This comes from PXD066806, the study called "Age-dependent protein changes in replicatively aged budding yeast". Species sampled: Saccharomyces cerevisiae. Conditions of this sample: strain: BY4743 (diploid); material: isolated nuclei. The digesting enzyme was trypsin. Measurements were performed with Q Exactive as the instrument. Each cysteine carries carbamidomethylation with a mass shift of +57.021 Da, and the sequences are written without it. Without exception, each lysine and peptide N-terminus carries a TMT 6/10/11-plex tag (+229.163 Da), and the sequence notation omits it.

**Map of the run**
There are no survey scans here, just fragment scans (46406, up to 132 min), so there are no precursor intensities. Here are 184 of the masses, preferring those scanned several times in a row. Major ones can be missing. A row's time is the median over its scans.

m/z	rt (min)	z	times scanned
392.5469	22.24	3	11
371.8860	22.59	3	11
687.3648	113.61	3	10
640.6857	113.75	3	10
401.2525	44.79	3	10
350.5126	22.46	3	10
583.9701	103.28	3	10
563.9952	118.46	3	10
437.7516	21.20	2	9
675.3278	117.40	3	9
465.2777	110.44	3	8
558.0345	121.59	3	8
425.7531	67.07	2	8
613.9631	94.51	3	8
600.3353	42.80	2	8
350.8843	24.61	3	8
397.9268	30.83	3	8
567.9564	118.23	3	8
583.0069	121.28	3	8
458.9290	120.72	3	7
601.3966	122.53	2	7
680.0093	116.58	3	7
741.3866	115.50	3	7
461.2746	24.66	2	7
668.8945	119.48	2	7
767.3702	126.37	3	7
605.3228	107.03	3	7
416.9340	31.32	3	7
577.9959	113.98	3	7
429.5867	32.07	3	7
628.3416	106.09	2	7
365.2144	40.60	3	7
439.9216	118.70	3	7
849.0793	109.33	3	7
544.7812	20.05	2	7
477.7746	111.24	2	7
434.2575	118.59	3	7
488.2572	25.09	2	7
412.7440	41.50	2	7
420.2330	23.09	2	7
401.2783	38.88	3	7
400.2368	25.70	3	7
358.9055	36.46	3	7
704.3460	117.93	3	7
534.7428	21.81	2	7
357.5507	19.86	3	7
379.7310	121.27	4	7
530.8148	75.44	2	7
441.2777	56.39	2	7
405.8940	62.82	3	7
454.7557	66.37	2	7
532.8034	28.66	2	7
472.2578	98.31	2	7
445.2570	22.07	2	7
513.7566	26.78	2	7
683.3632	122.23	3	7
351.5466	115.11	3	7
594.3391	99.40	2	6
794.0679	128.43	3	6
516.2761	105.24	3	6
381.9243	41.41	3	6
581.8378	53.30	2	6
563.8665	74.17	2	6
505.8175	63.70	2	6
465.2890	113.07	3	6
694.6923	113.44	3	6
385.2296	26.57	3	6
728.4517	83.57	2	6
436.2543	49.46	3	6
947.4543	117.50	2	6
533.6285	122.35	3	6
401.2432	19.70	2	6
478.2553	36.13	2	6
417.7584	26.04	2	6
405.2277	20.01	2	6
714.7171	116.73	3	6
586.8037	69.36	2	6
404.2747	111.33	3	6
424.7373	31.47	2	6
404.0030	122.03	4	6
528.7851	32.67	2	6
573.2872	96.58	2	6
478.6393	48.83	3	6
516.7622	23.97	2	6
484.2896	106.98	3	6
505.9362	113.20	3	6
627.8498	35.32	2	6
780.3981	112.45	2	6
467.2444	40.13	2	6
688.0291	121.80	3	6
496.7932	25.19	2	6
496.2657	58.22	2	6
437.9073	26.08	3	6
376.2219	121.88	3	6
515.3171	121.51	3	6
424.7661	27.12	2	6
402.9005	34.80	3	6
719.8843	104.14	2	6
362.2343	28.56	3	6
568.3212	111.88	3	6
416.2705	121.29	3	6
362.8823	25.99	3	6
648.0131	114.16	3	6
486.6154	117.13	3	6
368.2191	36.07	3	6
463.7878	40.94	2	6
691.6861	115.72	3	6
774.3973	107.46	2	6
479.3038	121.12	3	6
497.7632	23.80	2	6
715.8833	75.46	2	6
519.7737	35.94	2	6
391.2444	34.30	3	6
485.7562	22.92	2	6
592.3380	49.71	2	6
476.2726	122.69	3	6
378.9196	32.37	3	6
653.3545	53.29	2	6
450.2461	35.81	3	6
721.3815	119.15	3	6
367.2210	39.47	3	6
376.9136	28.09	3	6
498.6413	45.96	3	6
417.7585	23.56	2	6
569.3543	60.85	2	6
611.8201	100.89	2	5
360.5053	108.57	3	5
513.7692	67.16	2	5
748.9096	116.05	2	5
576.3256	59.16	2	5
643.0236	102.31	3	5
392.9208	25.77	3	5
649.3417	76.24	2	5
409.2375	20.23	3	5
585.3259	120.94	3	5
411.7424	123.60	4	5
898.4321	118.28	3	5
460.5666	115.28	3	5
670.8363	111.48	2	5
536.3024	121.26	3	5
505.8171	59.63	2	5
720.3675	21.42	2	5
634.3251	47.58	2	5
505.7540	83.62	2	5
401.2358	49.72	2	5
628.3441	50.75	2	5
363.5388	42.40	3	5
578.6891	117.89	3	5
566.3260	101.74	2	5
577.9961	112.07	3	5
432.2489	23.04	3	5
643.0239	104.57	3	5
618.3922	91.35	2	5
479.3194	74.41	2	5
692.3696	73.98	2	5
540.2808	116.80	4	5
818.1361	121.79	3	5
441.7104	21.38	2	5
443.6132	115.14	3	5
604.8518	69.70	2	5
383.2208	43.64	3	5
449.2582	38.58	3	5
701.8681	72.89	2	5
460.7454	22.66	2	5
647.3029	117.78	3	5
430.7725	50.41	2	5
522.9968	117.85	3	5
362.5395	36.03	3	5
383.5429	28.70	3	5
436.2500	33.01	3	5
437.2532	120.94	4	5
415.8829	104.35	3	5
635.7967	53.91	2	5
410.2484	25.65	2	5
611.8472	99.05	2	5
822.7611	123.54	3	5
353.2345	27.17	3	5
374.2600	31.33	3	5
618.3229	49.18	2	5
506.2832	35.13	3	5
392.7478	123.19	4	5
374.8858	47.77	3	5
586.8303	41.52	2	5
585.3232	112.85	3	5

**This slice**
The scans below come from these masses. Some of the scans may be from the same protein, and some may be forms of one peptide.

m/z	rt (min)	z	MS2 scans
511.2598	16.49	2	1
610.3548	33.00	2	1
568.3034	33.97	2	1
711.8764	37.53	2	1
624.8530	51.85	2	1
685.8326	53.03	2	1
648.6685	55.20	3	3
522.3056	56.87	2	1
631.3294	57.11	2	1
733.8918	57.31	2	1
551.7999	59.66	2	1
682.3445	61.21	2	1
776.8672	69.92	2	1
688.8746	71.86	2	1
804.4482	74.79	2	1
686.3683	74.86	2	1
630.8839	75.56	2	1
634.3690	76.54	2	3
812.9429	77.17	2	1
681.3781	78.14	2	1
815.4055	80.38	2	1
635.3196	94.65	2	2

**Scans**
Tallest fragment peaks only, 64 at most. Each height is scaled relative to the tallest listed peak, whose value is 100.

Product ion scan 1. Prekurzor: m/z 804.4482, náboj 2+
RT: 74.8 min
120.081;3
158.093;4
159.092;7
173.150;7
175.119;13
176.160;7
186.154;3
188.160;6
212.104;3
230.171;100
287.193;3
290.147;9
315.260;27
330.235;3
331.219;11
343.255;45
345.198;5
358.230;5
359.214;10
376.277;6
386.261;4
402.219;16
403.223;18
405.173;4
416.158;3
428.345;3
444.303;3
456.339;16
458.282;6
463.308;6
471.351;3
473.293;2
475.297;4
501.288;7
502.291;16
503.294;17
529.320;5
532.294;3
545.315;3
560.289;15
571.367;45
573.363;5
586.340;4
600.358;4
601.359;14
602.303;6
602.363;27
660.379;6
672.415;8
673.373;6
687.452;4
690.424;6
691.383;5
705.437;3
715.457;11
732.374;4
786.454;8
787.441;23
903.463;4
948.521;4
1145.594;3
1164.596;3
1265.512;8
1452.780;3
Proposed peptides:
#1 TITDNELESK | high, 90%
Labelled peaks: 376.277 -> y1+; 463.308 -> y2+; 705.437 -> y4+; 948.521 -> y6+; 1164.596 -> y8+; 331.219 -> b1+; 444.303 -> b2+; 660.379 -> b4+; 903.463 -> b6+; 1145.594 -> b8+; 230.171 -> intact tag

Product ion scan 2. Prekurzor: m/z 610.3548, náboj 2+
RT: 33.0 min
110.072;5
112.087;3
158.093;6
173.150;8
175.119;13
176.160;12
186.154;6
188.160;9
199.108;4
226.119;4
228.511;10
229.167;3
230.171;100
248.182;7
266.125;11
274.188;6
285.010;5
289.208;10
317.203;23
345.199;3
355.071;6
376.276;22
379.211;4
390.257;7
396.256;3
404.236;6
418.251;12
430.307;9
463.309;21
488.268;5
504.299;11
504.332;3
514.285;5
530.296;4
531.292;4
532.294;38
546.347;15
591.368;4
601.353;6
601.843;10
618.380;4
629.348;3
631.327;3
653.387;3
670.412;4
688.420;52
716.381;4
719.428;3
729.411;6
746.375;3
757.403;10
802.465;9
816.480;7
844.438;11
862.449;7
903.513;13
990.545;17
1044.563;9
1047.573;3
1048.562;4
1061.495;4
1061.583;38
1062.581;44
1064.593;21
Proposed peptides:
#1 STNPQSK | very high, 99%
Labelled peaks: 376.276 -> y1+; 463.309 -> y2+; 591.368 -> y3+; 688.420 -> y4+; 802.465 -> y5+; 903.513 -> y6+; 317.203 -> b1+; 418.251 -> b2+; 532.294 -> b3+; 629.348 -> b4+; 757.403 -> b5+; 844.438 -> b6+; 670.412 -> y4-H2O+; 514.285 -> b3-H2O+; 289.208 -> a1+; 390.257 -> a2+; 504.299 -> a3+; 729.411 -> a5+; 601.353 -> prec-H2O++; 601.843 -> prec-NH3++; 230.171 -> intact tag

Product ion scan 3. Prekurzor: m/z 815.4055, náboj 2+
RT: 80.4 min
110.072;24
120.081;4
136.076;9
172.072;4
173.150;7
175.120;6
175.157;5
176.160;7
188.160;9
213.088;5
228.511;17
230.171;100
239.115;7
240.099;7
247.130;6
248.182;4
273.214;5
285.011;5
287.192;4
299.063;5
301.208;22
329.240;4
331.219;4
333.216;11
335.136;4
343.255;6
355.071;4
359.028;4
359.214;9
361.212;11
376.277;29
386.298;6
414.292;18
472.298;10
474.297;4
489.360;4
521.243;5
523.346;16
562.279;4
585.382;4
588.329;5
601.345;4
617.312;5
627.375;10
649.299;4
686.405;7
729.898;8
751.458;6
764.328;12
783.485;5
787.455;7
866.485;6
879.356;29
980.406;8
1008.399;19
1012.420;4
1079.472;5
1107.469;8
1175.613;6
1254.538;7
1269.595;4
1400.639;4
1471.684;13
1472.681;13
Proposed peptides:
#1 MCQDDEVFK | very high, 99%
Labelled peaks: 376.277 -> y1+; 523.346 -> y2+; 751.458 -> y4+; 866.485 -> y5+; 1269.595 -> y8+; 361.212 -> b1+; 521.243 -> b2+; 649.299 -> b3+; 764.328 -> b4+; 879.356 -> b5+; 1008.399 -> b6+; 1107.469 -> b7+; 1254.538 -> b8+; 333.216 -> a1+; 980.406 -> a6+; 1079.472 -> a7+; 120.081 -> imm F; 230.171 -> intact tag

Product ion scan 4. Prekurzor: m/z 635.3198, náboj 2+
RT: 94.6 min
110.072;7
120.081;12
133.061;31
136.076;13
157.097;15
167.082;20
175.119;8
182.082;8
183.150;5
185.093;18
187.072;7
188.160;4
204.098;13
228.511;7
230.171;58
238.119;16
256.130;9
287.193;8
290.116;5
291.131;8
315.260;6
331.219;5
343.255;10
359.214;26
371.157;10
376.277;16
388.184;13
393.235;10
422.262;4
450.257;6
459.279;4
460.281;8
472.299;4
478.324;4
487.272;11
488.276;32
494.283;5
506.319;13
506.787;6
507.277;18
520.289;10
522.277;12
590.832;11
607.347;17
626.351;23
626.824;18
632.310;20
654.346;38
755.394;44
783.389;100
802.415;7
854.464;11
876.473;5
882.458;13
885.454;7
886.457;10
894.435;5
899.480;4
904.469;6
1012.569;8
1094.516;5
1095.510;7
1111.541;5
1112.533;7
Proposed peptides:
#1 GYGFEVPSAN | very high, 99%
Labelled peaks: 133.061 -> y1+; 204.098 -> y2+; 291.131 -> y3+; 388.184 -> y4+; 287.193 -> b1+; 450.257 -> b2+; 507.277 -> b3+; 654.346 -> b4+; 783.389 -> b5+; 882.458 -> b6+; 187.072 -> y2-NH3+; 371.157 -> y4-NH3+; 422.262 -> a2+; 626.351 -> a4+; 755.394 -> a5+; 854.464 -> a6+; 238.119 -> PSA-H2O internal; 256.130 -> PSA internal; 120.081 -> imm F; 136.076 -> imm Y; 230.171 -> intact tag

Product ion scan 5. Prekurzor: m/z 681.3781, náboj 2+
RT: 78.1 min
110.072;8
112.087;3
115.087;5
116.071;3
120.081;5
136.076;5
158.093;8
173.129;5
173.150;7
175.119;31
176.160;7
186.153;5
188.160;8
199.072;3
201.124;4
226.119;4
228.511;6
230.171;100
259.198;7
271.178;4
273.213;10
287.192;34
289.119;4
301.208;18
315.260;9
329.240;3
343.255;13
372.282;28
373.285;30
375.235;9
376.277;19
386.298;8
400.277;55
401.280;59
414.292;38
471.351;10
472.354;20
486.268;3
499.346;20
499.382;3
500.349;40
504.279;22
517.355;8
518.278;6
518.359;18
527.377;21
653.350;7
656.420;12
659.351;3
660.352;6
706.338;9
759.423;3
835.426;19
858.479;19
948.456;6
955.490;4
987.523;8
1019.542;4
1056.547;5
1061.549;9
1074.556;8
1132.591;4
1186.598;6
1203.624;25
Proposed peptides:
#1 ALLESDESLR | very high, 99%
Labelled peaks: 175.119 -> y1+; 375.235 -> y3+; 504.279 -> y4+; 706.338 -> y6+; 1061.549 -> y9+; 301.208 -> b1+; 414.292 -> b2+; 527.377 -> b3+; 656.420 -> b4+; 858.479 -> b6+; 987.523 -> b7+; 1074.556 -> b8+; 158.093 -> y1-NH3+; 271.178 -> y2-NH3+; 486.268 -> y4-H2O+; 1056.547 -> b8-H2O+; 273.213 -> a1+; 386.298 -> a2+; 499.382 -> a3+; 112.087 -> imm R-NH3; 230.171 -> intact tag

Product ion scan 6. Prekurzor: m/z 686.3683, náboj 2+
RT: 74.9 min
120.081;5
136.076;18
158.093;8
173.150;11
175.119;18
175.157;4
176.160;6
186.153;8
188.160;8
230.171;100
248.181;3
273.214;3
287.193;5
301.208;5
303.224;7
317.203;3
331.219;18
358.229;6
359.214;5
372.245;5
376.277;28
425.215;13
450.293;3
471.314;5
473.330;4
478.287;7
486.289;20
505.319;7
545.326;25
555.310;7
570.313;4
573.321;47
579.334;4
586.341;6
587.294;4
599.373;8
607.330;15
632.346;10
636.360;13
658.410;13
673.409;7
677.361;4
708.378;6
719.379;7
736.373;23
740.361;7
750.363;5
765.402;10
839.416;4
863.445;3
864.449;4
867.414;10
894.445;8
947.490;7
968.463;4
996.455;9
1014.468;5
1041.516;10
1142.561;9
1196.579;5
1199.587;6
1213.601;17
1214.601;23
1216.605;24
Proposed peptides:
#1 TFEEMEK | very high, 99%
Labelled peaks: 376.277 -> y1+; 505.319 -> y2+; 636.360 -> y3+; 765.402 -> y4+; 894.445 -> y5+; 1041.516 -> y6+; 331.219 -> b1+; 478.287 -> b2+; 607.330 -> b3+; 736.373 -> b4+; 867.414 -> b5+; 996.455 -> b6+; 303.224 -> a1+; 450.293 -> a2+; 579.334 -> a3+; 708.378 -> a4+; 839.416 -> a5+; 968.463 -> a6+; 677.361 -> prec-H2O++; 120.081 -> imm F; 230.171 -> intact tag

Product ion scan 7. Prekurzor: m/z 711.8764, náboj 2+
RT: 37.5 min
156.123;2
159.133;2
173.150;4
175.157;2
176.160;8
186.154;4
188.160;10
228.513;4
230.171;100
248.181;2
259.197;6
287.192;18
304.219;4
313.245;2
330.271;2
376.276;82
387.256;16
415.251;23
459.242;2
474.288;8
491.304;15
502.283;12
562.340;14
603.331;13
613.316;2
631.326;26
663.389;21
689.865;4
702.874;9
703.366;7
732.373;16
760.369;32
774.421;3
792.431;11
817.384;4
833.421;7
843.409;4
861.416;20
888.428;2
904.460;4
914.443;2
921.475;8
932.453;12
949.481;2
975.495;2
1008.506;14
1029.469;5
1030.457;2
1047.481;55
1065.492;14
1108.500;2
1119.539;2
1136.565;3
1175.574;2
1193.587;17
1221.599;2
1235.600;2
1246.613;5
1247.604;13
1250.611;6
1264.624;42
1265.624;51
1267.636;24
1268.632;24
Proposed peptides:
#1 GQSEETADK | very high, 99%
Labelled peaks: 376.276 -> y1+; 491.304 -> y2+; 562.340 -> y3+; 663.389 -> y4+; 792.431 -> y5+; 921.475 -> y6+; 1008.506 -> y7+; 1136.565 -> y8+; 287.192 -> b1+; 415.251 -> b2+; 502.283 -> b3+; 631.326 -> b4+; 760.369 -> b5+; 861.416 -> b6+; 932.453 -> b7+; 1047.481 -> b8+; 774.421 -> y5-H2O+; 1119.539 -> y8-NH3+; 613.316 -> b4-H2O+; 843.409 -> b6-H2O+; 914.443 -> b7-H2O+; 1029.469 -> b8-H2O+; 1030.457 -> b8-NH3+; 259.197 -> a1+; 387.256 -> a2+; 474.288 -> a3+; 603.331 -> a4+; 732.373 -> a5+; 833.421 -> a6+; 904.460 -> a7+; 702.874 -> prec-H2O++; 703.366 -> prec-NH3++; 230.171 -> intact tag

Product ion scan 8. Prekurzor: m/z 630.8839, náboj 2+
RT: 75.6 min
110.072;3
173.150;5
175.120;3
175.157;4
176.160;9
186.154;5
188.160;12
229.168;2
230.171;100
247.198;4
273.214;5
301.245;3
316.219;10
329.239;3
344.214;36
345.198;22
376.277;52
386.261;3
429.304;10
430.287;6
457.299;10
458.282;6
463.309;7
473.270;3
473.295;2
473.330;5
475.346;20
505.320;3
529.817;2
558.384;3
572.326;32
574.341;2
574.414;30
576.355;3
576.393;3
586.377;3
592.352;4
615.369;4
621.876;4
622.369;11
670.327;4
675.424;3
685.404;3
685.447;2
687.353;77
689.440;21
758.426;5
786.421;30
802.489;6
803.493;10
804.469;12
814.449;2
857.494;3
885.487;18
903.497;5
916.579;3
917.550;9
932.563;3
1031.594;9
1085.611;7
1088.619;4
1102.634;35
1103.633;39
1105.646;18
Proposed peptides:
#1 NLDDVVK | very high, 98%
Labelled peaks: 376.277 -> y1+; 475.346 -> y2+; 574.414 -> y3+; 689.440 -> y4+; 804.469 -> y5+; 917.550 -> y6+; 344.214 -> b1+; 457.299 -> b2+; 572.326 -> b3+; 687.353 -> b4+; 786.421 -> b5+; 885.487 -> b6+; 670.327 -> b4-NH3+; 316.219 -> a1+; 429.304 -> a2+; 758.426 -> a5+; 857.494 -> a6+; 621.876 -> prec-H2O++; 622.369 -> prec-NH3++; 230.171 -> intact tag
Probable co-eluting peptide: VGSIVAEK, charge 2, m/z 630.90; its peaks: 386.261 -> b2+; 473.295 -> b3+; 505.320 -> y2+; 576.355 -> y3+; 586.377 -> b4+; 675.424 -> y4+; 685.447 -> b5+; 932.563 -> y7+

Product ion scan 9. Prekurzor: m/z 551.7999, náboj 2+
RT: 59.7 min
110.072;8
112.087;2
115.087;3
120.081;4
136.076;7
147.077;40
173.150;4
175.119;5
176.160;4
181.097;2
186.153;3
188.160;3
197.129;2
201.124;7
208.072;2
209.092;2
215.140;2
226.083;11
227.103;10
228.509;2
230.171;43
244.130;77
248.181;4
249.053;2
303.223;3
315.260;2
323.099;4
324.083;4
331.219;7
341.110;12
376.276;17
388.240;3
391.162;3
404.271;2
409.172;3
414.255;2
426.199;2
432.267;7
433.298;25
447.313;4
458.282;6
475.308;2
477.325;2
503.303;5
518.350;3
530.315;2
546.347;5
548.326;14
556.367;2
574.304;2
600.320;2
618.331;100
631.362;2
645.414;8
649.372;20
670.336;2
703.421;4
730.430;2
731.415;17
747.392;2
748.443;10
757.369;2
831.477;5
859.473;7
Proposed peptides:
#1 TTADLQPQ | very high, 99%
Labelled peaks: 147.077 -> y1+; 244.130 -> y2+; 331.219 -> b1+; 432.267 -> b2+; 503.303 -> b3+; 618.331 -> b4+; 731.415 -> b5+; 859.473 -> b6+; 227.103 -> y2-NH3+; 414.255 -> b2-H2O+; 600.320 -> b4-H2O+; 303.223 -> a1+; 404.271 -> a2+; 475.308 -> a3+; 703.421 -> a5+; 831.477 -> a6+; 230.171 -> intact tag

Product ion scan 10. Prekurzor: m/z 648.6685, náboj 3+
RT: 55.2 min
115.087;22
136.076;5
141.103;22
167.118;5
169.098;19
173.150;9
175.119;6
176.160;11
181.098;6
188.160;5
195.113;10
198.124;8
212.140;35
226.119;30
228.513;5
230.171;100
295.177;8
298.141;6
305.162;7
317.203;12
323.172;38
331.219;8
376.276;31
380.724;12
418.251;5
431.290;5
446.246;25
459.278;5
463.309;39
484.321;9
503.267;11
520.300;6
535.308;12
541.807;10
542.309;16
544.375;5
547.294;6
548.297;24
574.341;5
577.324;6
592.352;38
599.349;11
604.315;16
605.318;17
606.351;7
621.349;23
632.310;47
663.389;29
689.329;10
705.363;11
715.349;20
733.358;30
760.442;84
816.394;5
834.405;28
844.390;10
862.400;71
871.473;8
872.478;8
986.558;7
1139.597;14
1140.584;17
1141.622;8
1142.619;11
Proposed peptides:
#1 SEGETEPPQPAESK | very high, 99%
Labelled peaks: 376.276 -> y1+; 463.309 -> y2+; 592.352 -> y3+; 663.389 -> y4+; 760.442 -> y5+; 380.724 -> y5++; 541.807 -> y8++; 317.203 -> b1+; 446.246 -> b2+; 503.267 -> b3+; 632.310 -> b4+; 733.358 -> b5+; 862.400 -> b6+; 574.341 -> y3-H2O+; 871.473 -> y6-NH3+; 715.349 -> b5-H2O+; 844.390 -> b6-H2O+; 418.251 -> a2+; 604.315 -> a4+; 705.363 -> a5+; 834.405 -> a6+; 141.103 -> PA-CO internal; 167.118 -> PP-CO internal; 169.098 -> PA internal; 195.113 -> PP internal; 198.124 -> PQ-CO internal; 226.119 -> PQ internal; 298.141 -> PAE internal; 323.172 -> PPQ internal; 230.171 -> intact tag

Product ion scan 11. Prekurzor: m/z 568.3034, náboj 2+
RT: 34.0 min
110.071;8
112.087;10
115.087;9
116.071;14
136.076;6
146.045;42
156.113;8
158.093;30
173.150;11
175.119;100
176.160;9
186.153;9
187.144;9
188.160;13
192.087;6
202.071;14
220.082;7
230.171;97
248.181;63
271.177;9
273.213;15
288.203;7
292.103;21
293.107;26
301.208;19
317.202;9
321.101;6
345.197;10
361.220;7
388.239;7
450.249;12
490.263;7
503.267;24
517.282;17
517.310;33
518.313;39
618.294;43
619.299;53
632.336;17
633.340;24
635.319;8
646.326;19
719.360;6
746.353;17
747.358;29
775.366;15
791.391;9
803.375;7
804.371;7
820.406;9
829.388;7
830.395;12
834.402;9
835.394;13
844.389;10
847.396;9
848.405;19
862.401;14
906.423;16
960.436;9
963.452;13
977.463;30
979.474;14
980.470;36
Proposed peptides:
#1 ADSDMVIR | high, 90%
#2 ASDDMVIR | very low, 5%
Labelled peaks for the first candidate: 175.119 -> y1+; 288.203 -> y2+; 518.313 -> y4+; 633.340 -> y5+; 835.394 -> y7+; 301.208 -> b1+; 503.267 -> b3+; 618.294 -> b4+; 848.405 -> b6+; 158.093 -> y1-NH3+; 271.177 -> y2-NH3+; 830.395 -> b6-H2O+; 273.213 -> a1+; 388.239 -> a2+; 820.406 -> a6+; 112.087 -> imm R-NH3; 230.171 -> intact tag

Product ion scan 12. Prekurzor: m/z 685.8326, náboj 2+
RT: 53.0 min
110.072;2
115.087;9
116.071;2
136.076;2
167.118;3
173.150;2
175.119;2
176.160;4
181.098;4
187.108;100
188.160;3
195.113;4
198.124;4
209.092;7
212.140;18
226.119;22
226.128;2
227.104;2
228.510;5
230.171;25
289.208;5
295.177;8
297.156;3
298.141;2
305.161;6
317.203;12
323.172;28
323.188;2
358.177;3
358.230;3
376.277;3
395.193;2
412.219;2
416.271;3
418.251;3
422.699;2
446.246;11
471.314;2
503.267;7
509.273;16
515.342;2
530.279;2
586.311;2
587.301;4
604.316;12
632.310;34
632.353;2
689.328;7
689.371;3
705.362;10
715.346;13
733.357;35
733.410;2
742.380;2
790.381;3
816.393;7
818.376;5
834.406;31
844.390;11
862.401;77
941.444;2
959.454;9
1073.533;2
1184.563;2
Compared with scan 10, the neutral mass is about 573.33 Da lighter. The peaks in common include that scan's b1+, b2+, b3+, b4+, b5+ and b6+. Moved by the same mass: that scan's y5+ to 187.108 (y2+ here).
Proposed peptides:
#1 SEGETEPPQPA | very high, 99%
Labelled peaks: 187.108 -> y2+; 412.219 -> y4+; 509.273 -> y5+; 317.203 -> b1+; 446.246 -> b2+; 503.267 -> b3+; 632.310 -> b4+; 733.357 -> b5+; 862.401 -> b6+; 959.454 -> b7+; 1184.563 -> b9+; 297.156 -> y3-H2O+; 298.141 -> y3-NH3+; 395.193 -> y4-NH3+; 715.346 -> b5-H2O+; 844.390 -> b6-H2O+; 941.444 -> b7-H2O+; 289.208 -> a1+; 418.251 -> a2+; 604.316 -> a4+; 705.362 -> a5+; 834.406 -> a6+; 167.118 -> PP-CO internal; 195.113 -> PP internal; 198.124 -> PQ-CO internal; 209.092 -> EP-H2O internal; 226.119 -> PQ internal; 227.104 -> EP internal; 323.172 -> PPQ internal; 230.171 -> intact tag

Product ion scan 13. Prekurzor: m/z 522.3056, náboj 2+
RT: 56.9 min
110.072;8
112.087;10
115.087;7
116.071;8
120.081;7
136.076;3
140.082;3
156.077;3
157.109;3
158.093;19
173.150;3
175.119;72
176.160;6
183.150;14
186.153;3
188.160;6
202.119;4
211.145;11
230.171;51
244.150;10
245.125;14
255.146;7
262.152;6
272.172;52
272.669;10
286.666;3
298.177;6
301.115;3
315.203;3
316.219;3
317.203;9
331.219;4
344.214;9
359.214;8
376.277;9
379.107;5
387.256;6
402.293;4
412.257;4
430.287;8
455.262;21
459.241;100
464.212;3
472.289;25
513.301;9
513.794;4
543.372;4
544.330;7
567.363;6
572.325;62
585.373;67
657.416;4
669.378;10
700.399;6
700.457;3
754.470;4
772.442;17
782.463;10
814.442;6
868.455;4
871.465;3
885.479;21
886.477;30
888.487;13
Proposed peptides:
#1 NDIPLSR | high, 95%
Labelled peaks: 175.119 -> y1+; 262.152 -> y2+; 472.289 -> y4+; 585.373 -> y5+; 700.399 -> y6+; 344.214 -> b1+; 459.241 -> b2+; 572.325 -> b3+; 669.378 -> b4+; 782.463 -> b5+; 157.109 -> y1-H2O+; 158.093 -> y1-NH3+; 245.125 -> y2-NH3+; 455.262 -> y4-NH3+; 567.363 -> y5-H2O+; 316.219 -> a1+; 544.330 -> a3+; 754.470 -> a5+; 513.301 -> prec-H2O++; 513.794 -> prec-NH3++; 183.150 -> IP-CO internal; 211.145 -> IP internal; 298.177 -> PLS internal; 112.087 -> imm R-NH3; 230.171 -> intact tag

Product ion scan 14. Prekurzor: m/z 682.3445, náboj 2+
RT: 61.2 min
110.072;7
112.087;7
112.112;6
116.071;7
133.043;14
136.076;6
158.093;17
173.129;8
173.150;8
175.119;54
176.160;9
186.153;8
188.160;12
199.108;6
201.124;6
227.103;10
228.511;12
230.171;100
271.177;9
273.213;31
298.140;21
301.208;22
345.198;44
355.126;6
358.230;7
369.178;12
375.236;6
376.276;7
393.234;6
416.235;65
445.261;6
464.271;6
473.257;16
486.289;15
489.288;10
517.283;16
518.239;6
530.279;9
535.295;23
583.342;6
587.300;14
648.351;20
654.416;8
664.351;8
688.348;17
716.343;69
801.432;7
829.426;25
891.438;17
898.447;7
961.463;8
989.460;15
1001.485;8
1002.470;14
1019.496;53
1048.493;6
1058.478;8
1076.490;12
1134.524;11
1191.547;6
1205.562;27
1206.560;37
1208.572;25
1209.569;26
Proposed peptides:
#1 DQGGELCSLR | very high, 99%
Labelled peaks: 175.119 -> y1+; 375.236 -> y3+; 648.351 -> y5+; 891.438 -> y8+; 1019.496 -> y9+; 345.198 -> b1+; 473.257 -> b2+; 530.279 -> b3+; 587.300 -> b4+; 716.343 -> b5+; 829.426 -> b6+; 989.460 -> b7+; 1076.490 -> b8+; 158.093 -> y1-NH3+; 271.177 -> y2-NH3+; 518.239 -> y4-NH3+; 1001.485 -> y9-H2O+; 1002.470 -> y9-NH3+; 1058.478 -> b8-H2O+; 445.261 -> a2+; 688.348 -> a5+; 801.432 -> a6+; 961.463 -> a7+; 1048.493 -> a8+; 112.087 -> imm R-NH3; 133.043 -> imm C(cam); 230.171 -> intact tag

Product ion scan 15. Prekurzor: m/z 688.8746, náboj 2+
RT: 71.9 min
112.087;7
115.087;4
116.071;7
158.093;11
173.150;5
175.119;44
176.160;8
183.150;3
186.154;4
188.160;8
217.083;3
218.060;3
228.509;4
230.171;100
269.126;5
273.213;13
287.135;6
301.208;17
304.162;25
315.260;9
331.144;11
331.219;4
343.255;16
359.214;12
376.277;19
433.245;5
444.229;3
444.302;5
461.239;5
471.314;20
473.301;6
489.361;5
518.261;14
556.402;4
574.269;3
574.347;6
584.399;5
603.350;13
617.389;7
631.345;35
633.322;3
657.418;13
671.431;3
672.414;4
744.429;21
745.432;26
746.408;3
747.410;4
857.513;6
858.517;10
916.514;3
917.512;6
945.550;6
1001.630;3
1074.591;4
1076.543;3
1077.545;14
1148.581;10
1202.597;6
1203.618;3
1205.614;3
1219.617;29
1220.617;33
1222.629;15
Proposed peptides:
#1 ACGIIISEER | very high, 99%
Labelled peaks: 175.119 -> y1+; 304.162 -> y2+; 633.322 -> y5+; 746.408 -> y6+; 916.514 -> y8+; 1076.543 -> y9+; 301.208 -> b1+; 461.239 -> b2+; 518.261 -> b3+; 631.345 -> b4+; 744.429 -> b5+; 857.513 -> b6+; 158.093 -> y1-NH3+; 287.135 -> y2-NH3+; 273.213 -> a1+; 433.245 -> a2+; 603.350 -> a4+; 331.144 -> CGI internal; 444.229 -> CGII internal; 112.087 -> imm R-NH3; 230.171 -> intact tag

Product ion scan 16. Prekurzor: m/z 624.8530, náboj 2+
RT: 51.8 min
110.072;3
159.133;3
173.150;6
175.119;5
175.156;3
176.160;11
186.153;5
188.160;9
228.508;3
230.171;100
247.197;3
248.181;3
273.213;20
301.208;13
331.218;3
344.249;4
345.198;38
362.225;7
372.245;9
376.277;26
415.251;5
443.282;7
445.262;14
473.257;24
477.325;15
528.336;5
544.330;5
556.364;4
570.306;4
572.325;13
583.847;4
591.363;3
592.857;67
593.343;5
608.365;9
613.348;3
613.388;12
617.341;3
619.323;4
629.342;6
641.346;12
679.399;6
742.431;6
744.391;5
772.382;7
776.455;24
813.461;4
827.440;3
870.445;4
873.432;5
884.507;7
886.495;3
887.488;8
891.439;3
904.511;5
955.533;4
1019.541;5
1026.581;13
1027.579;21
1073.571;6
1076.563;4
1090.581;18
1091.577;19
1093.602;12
Proposed peptides:
#1 DQPAMTK | high, 90%
Labelled peaks: 376.277 -> y1+; 477.325 -> y2+; 608.365 -> y3+; 679.399 -> y4+; 776.455 -> y5+; 904.511 -> y6+; 345.198 -> b1+; 473.257 -> b2+; 570.306 -> b3+; 641.346 -> b4+; 772.382 -> b5+; 873.432 -> b6+; 886.495 -> y6-H2O+; 887.488 -> y6-NH3+; 445.262 -> a2+; 613.348 -> a4+; 744.391 -> a5+; 230.171 -> intact tag

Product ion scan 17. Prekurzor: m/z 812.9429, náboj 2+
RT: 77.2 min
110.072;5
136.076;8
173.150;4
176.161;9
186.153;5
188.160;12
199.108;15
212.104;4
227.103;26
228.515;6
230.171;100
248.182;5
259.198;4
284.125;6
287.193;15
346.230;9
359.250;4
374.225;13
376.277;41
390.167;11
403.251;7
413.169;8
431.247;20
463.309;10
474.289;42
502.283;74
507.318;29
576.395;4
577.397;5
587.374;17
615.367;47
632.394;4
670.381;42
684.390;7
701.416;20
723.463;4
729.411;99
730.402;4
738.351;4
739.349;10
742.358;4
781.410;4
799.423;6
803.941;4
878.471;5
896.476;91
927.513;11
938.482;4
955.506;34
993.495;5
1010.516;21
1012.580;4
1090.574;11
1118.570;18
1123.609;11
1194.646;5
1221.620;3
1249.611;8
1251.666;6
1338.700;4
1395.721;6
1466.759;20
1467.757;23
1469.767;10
Proposed peptides:
#1 GSGALNPEYMK | very high, 99%
Labelled peaks: 376.277 -> y1+; 507.318 -> y2+; 670.381 -> y3+; 799.423 -> y4+; 896.476 -> y5+; 1010.516 -> y6+; 1123.609 -> y7+; 1194.646 -> y8+; 1251.666 -> y9+; 1338.700 -> y10+; 287.193 -> b1+; 374.225 -> b2+; 431.247 -> b3+; 502.283 -> b4+; 615.367 -> b5+; 729.411 -> b6+; 955.506 -> b8+; 1118.570 -> b9+; 1249.611 -> b10+; 359.250 -> y1-NH3+; 781.410 -> y4-H2O+; 878.471 -> y5-H2O+; 993.495 -> y6-NH3+; 938.482 -> b8-NH3+; 259.198 -> a1+; 346.230 -> a2+; 403.251 -> a3+; 474.289 -> a4+; 587.374 -> a5+; 701.416 -> a6+; 927.513 -> a8+; 1090.574 -> a9+; 1221.620 -> a10+; 803.941 -> prec-H2O++; 199.108 -> PE-CO internal; 212.104 -> NP internal; 227.103 -> PE internal; 390.167 -> PEY internal; 136.076 -> imm Y; 230.171 -> intact tag

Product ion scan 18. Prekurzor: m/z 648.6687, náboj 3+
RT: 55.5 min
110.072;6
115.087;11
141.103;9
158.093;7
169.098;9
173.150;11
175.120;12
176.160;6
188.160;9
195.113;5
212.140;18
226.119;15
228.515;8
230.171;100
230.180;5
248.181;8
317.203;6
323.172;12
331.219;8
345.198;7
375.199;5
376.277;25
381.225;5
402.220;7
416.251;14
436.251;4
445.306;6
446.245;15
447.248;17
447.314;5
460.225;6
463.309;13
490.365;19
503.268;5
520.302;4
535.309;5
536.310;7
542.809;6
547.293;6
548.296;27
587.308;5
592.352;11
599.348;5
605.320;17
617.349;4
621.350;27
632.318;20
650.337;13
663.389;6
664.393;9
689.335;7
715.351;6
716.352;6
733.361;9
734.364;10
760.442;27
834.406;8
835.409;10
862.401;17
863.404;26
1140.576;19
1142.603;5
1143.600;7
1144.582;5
Same precursor as scan 10 and at about the same time. Shared peaks include scan 10's b3+, b5+, b6+, y1+, y2+, y3+, y4+ and y5+.
Proposed peptides:
#1 SEGETEPPQPAESK | very high, 99%
Labelled peaks: 376.277 -> y1+; 463.309 -> y2+; 592.352 -> y3+; 663.389 -> y4+; 760.442 -> y5+; 317.203 -> b1+; 446.245 -> b2+; 503.268 -> b3+; 733.361 -> b5+; 862.401 -> b6+; 715.351 -> b5-H2O+; 834.406 -> a6+; 323.172 -> PPQ internal; 230.171 -> intact tag

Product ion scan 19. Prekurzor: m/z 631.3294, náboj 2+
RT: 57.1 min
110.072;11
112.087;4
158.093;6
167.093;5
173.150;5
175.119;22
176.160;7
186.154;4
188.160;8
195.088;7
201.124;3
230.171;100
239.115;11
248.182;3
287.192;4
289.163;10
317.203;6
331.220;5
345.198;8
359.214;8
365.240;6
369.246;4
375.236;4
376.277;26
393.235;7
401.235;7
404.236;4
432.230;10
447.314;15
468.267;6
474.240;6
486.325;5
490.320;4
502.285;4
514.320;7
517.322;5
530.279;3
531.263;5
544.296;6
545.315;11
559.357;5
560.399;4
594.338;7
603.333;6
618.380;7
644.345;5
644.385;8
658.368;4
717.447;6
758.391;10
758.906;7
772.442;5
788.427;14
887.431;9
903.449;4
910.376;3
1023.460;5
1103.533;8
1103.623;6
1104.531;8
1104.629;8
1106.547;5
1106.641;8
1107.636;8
Proposed peptides:
#1 EDGLNEVTR | very high, 99%
Labelled peaks: 175.119 -> y1+; 375.236 -> y3+; 788.427 -> y7+; 903.449 -> y8+; 359.214 -> b1+; 474.240 -> b2+; 531.263 -> b3+; 644.345 -> b4+; 758.391 -> b5+; 887.431 -> b6+; 158.093 -> y1-NH3+; 331.220 -> a1+; 112.087 -> imm R-NH3; 230.171 -> intact tag

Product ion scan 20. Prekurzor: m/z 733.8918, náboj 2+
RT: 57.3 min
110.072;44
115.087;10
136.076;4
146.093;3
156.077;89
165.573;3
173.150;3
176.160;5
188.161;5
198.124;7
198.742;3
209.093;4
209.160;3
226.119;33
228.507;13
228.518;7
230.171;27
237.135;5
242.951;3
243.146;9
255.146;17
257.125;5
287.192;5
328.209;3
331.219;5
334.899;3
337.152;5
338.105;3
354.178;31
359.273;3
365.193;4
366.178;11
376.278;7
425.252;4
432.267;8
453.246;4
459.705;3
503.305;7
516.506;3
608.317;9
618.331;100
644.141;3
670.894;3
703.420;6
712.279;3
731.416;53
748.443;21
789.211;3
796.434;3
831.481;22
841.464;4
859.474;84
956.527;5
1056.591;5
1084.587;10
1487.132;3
Relative to scan 9, the neutral mass is about 364.18 Da heavier. The peaks in common include that scan's b1+, b2+, b3+, b4+, b5+ and b6+. Shifted by that mass: scan 9's y2+ to 608.317 (y5+ here).
Proposed peptides:
#1 TTADLQPQQVH | very high, 99%
Labelled peaks: 156.077 -> y1+; 255.146 -> y2+; 608.317 -> y5+; 331.219 -> b1+; 432.267 -> b2+; 503.305 -> b3+; 618.331 -> b4+; 731.416 -> b5+; 859.474 -> b6+; 956.527 -> b7+; 1084.587 -> b8+; 237.135 -> y2-H2O+; 365.193 -> y3-H2O+; 366.178 -> y3-NH3+; 841.464 -> b6-H2O+; 703.420 -> a5+; 831.481 -> a6+; 1056.591 -> a8+; 198.124 -> QP-CO internal; 226.119 -> QP internal; 257.125 -> QQ internal; 354.178 -> QPQ internal; 453.246 -> PQQV internal; 110.072 -> imm H; 230.171 -> intact tag

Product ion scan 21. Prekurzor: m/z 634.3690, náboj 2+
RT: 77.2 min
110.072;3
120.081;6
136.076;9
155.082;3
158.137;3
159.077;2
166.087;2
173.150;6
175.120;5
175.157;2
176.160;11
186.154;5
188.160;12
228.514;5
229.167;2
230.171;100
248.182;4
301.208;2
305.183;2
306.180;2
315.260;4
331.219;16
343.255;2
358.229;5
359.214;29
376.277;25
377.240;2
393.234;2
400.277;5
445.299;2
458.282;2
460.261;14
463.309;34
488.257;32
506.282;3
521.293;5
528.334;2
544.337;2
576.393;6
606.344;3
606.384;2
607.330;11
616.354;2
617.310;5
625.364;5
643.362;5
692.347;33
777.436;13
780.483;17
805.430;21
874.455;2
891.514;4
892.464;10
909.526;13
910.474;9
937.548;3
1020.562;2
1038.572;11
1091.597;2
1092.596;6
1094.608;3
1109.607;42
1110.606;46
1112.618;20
Proposed peptides:
#1 EEFGISK | high, 95%
Labelled peaks: 376.277 -> y1+; 463.309 -> y2+; 576.393 -> y3+; 780.483 -> y5+; 909.526 -> y6+; 359.214 -> b1+; 488.257 -> b2+; 692.347 -> b4+; 805.430 -> b5+; 892.464 -> b6+; 445.299 -> y2-H2O+; 891.514 -> y6-H2O+; 617.310 -> b3-H2O+; 874.455 -> b6-H2O+; 331.219 -> a1+; 460.261 -> a2+; 607.330 -> a3+; 777.436 -> a5+; 625.364 -> prec-H2O++; 120.081 -> imm F; 230.171 -> intact tag

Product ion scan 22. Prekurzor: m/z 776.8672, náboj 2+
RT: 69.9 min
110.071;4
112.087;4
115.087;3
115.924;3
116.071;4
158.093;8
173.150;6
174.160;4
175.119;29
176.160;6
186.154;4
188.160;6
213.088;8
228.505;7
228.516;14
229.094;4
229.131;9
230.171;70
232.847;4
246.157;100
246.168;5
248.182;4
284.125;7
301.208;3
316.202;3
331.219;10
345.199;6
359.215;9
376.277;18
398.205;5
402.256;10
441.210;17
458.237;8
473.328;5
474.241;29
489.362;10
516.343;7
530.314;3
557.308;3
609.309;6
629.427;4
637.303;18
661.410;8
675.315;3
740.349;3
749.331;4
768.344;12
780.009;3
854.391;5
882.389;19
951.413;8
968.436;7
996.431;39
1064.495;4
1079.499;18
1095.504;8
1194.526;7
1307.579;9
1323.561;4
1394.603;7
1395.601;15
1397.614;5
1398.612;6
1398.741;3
Proposed peptides:
#1 EDYMNNVPDAR | very high, 99%
Labelled peaks: 175.119 -> y1+; 246.157 -> y2+; 458.237 -> y4+; 557.308 -> y5+; 1079.499 -> y9+; 1194.526 -> y10+; 359.215 -> b1+; 474.241 -> b2+; 637.303 -> b3+; 768.344 -> b4+; 882.389 -> b5+; 996.431 -> b6+; 1095.504 -> b7+; 1307.579 -> b9+; 158.093 -> y1-NH3+; 229.131 -> y2-NH3+; 441.210 -> y4-NH3+; 331.219 -> a1+; 609.309 -> a3+; 740.349 -> a4+; 854.391 -> a5+; 968.436 -> a6+; 213.088 -> PD internal; 229.094 -> NN internal; 284.125 -> PDA internal; 112.087 -> imm R-NH3; 230.171 -> intact tag

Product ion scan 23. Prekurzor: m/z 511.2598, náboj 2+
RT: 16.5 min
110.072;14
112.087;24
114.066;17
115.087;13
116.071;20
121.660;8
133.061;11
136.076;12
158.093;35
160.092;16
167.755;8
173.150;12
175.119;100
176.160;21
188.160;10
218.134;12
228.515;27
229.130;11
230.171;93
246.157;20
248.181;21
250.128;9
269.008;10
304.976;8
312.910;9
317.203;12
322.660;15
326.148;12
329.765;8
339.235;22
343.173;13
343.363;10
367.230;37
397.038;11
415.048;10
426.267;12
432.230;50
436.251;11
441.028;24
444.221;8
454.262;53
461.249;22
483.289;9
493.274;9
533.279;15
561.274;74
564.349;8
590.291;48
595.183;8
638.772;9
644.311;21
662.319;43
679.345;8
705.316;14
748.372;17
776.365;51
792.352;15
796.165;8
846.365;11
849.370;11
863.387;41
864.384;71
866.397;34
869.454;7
Proposed peptides:
#1 SDETNAR | very high, 99%
Labelled peaks: 175.119 -> y1+; 246.157 -> y2+; 461.249 -> y4+; 590.291 -> y5+; 705.316 -> y6+; 317.203 -> b1+; 432.230 -> b2+; 561.274 -> b3+; 662.319 -> b4+; 776.365 -> b5+; 158.093 -> y1-NH3+; 229.130 -> y2-NH3+; 343.173 -> y3-NH3+; 444.221 -> y4-NH3+; 644.311 -> b4-H2O+; 533.279 -> a3+; 748.372 -> a5+; 112.087 -> imm R-NH3; 230.171 -> intact tag

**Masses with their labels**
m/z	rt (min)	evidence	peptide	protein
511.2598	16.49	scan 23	SDETNAR	ARO8
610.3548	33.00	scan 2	STNPQSK	CRM1
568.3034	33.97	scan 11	ADSDMVIR	HTS1
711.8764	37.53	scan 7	GQSEETADK	HTS1
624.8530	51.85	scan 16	DQPAMTK	HTS1
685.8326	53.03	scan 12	SEGETEPPQPA	ARO8
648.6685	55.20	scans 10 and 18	SEGETEPPQPAESK	ARO8
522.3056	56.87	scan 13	NDIPLSR	ARO8 (or a close relative)
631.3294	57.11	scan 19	EDGLNEVTR	HTS1
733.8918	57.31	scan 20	TTADLQPQQVH	CRM1
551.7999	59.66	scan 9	TTADLQPQ	CRM1
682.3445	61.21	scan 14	DQGGELCSLR	HTS1
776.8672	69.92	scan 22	EDYMNNVPDAR	CRM1
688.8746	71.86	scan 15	ACGIIISEER	CRM1
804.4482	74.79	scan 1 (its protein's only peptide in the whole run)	TITDNELESK	SPC110 (rests on one peptide)
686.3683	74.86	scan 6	TFEEMEK	MNN1
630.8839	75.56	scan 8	NLDDVVK	CRM1
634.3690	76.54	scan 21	EEFGISK	ARO8
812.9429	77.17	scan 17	GSGALNPEYMK	CRM1
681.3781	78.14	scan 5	ALLESDESLR	CRM1
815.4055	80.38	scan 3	MCQDDEVFK	CRM1
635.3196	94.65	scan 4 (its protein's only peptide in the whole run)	GYGFEVPSAN	COX17 (rests on one peptide)

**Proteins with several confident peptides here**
- Scans 2, 3, 5, 8, 9, 15, 17, 20 and 22: 9 peptides of Exportin-1 (CRM1, P30822). These scans cover residues 58-64, 101-109, 328-337, 401-411, 632-642, 647-656, 779-785 and 797-807 of its 1084 residues.
- Scans 7, 11, 14, 16 and 19: 5 peptides of Histidine--tRNA ligase, mitochondrial (HTS1, P07263). These scans cover residues 65-72, 118-127, 158-164, 257-265 and 533-541 of its 546 residues.
- Scans 10, 12, 13, 18, 21 and 23: 5 peptides of Aromatic/aminoadipate aminotransferase 1 (ARO8, P53090). These scans cover residues 14-20, 95-101, 446-459 and 494-500 of its 500 residues. 1 of the peptides could also come from a close relative.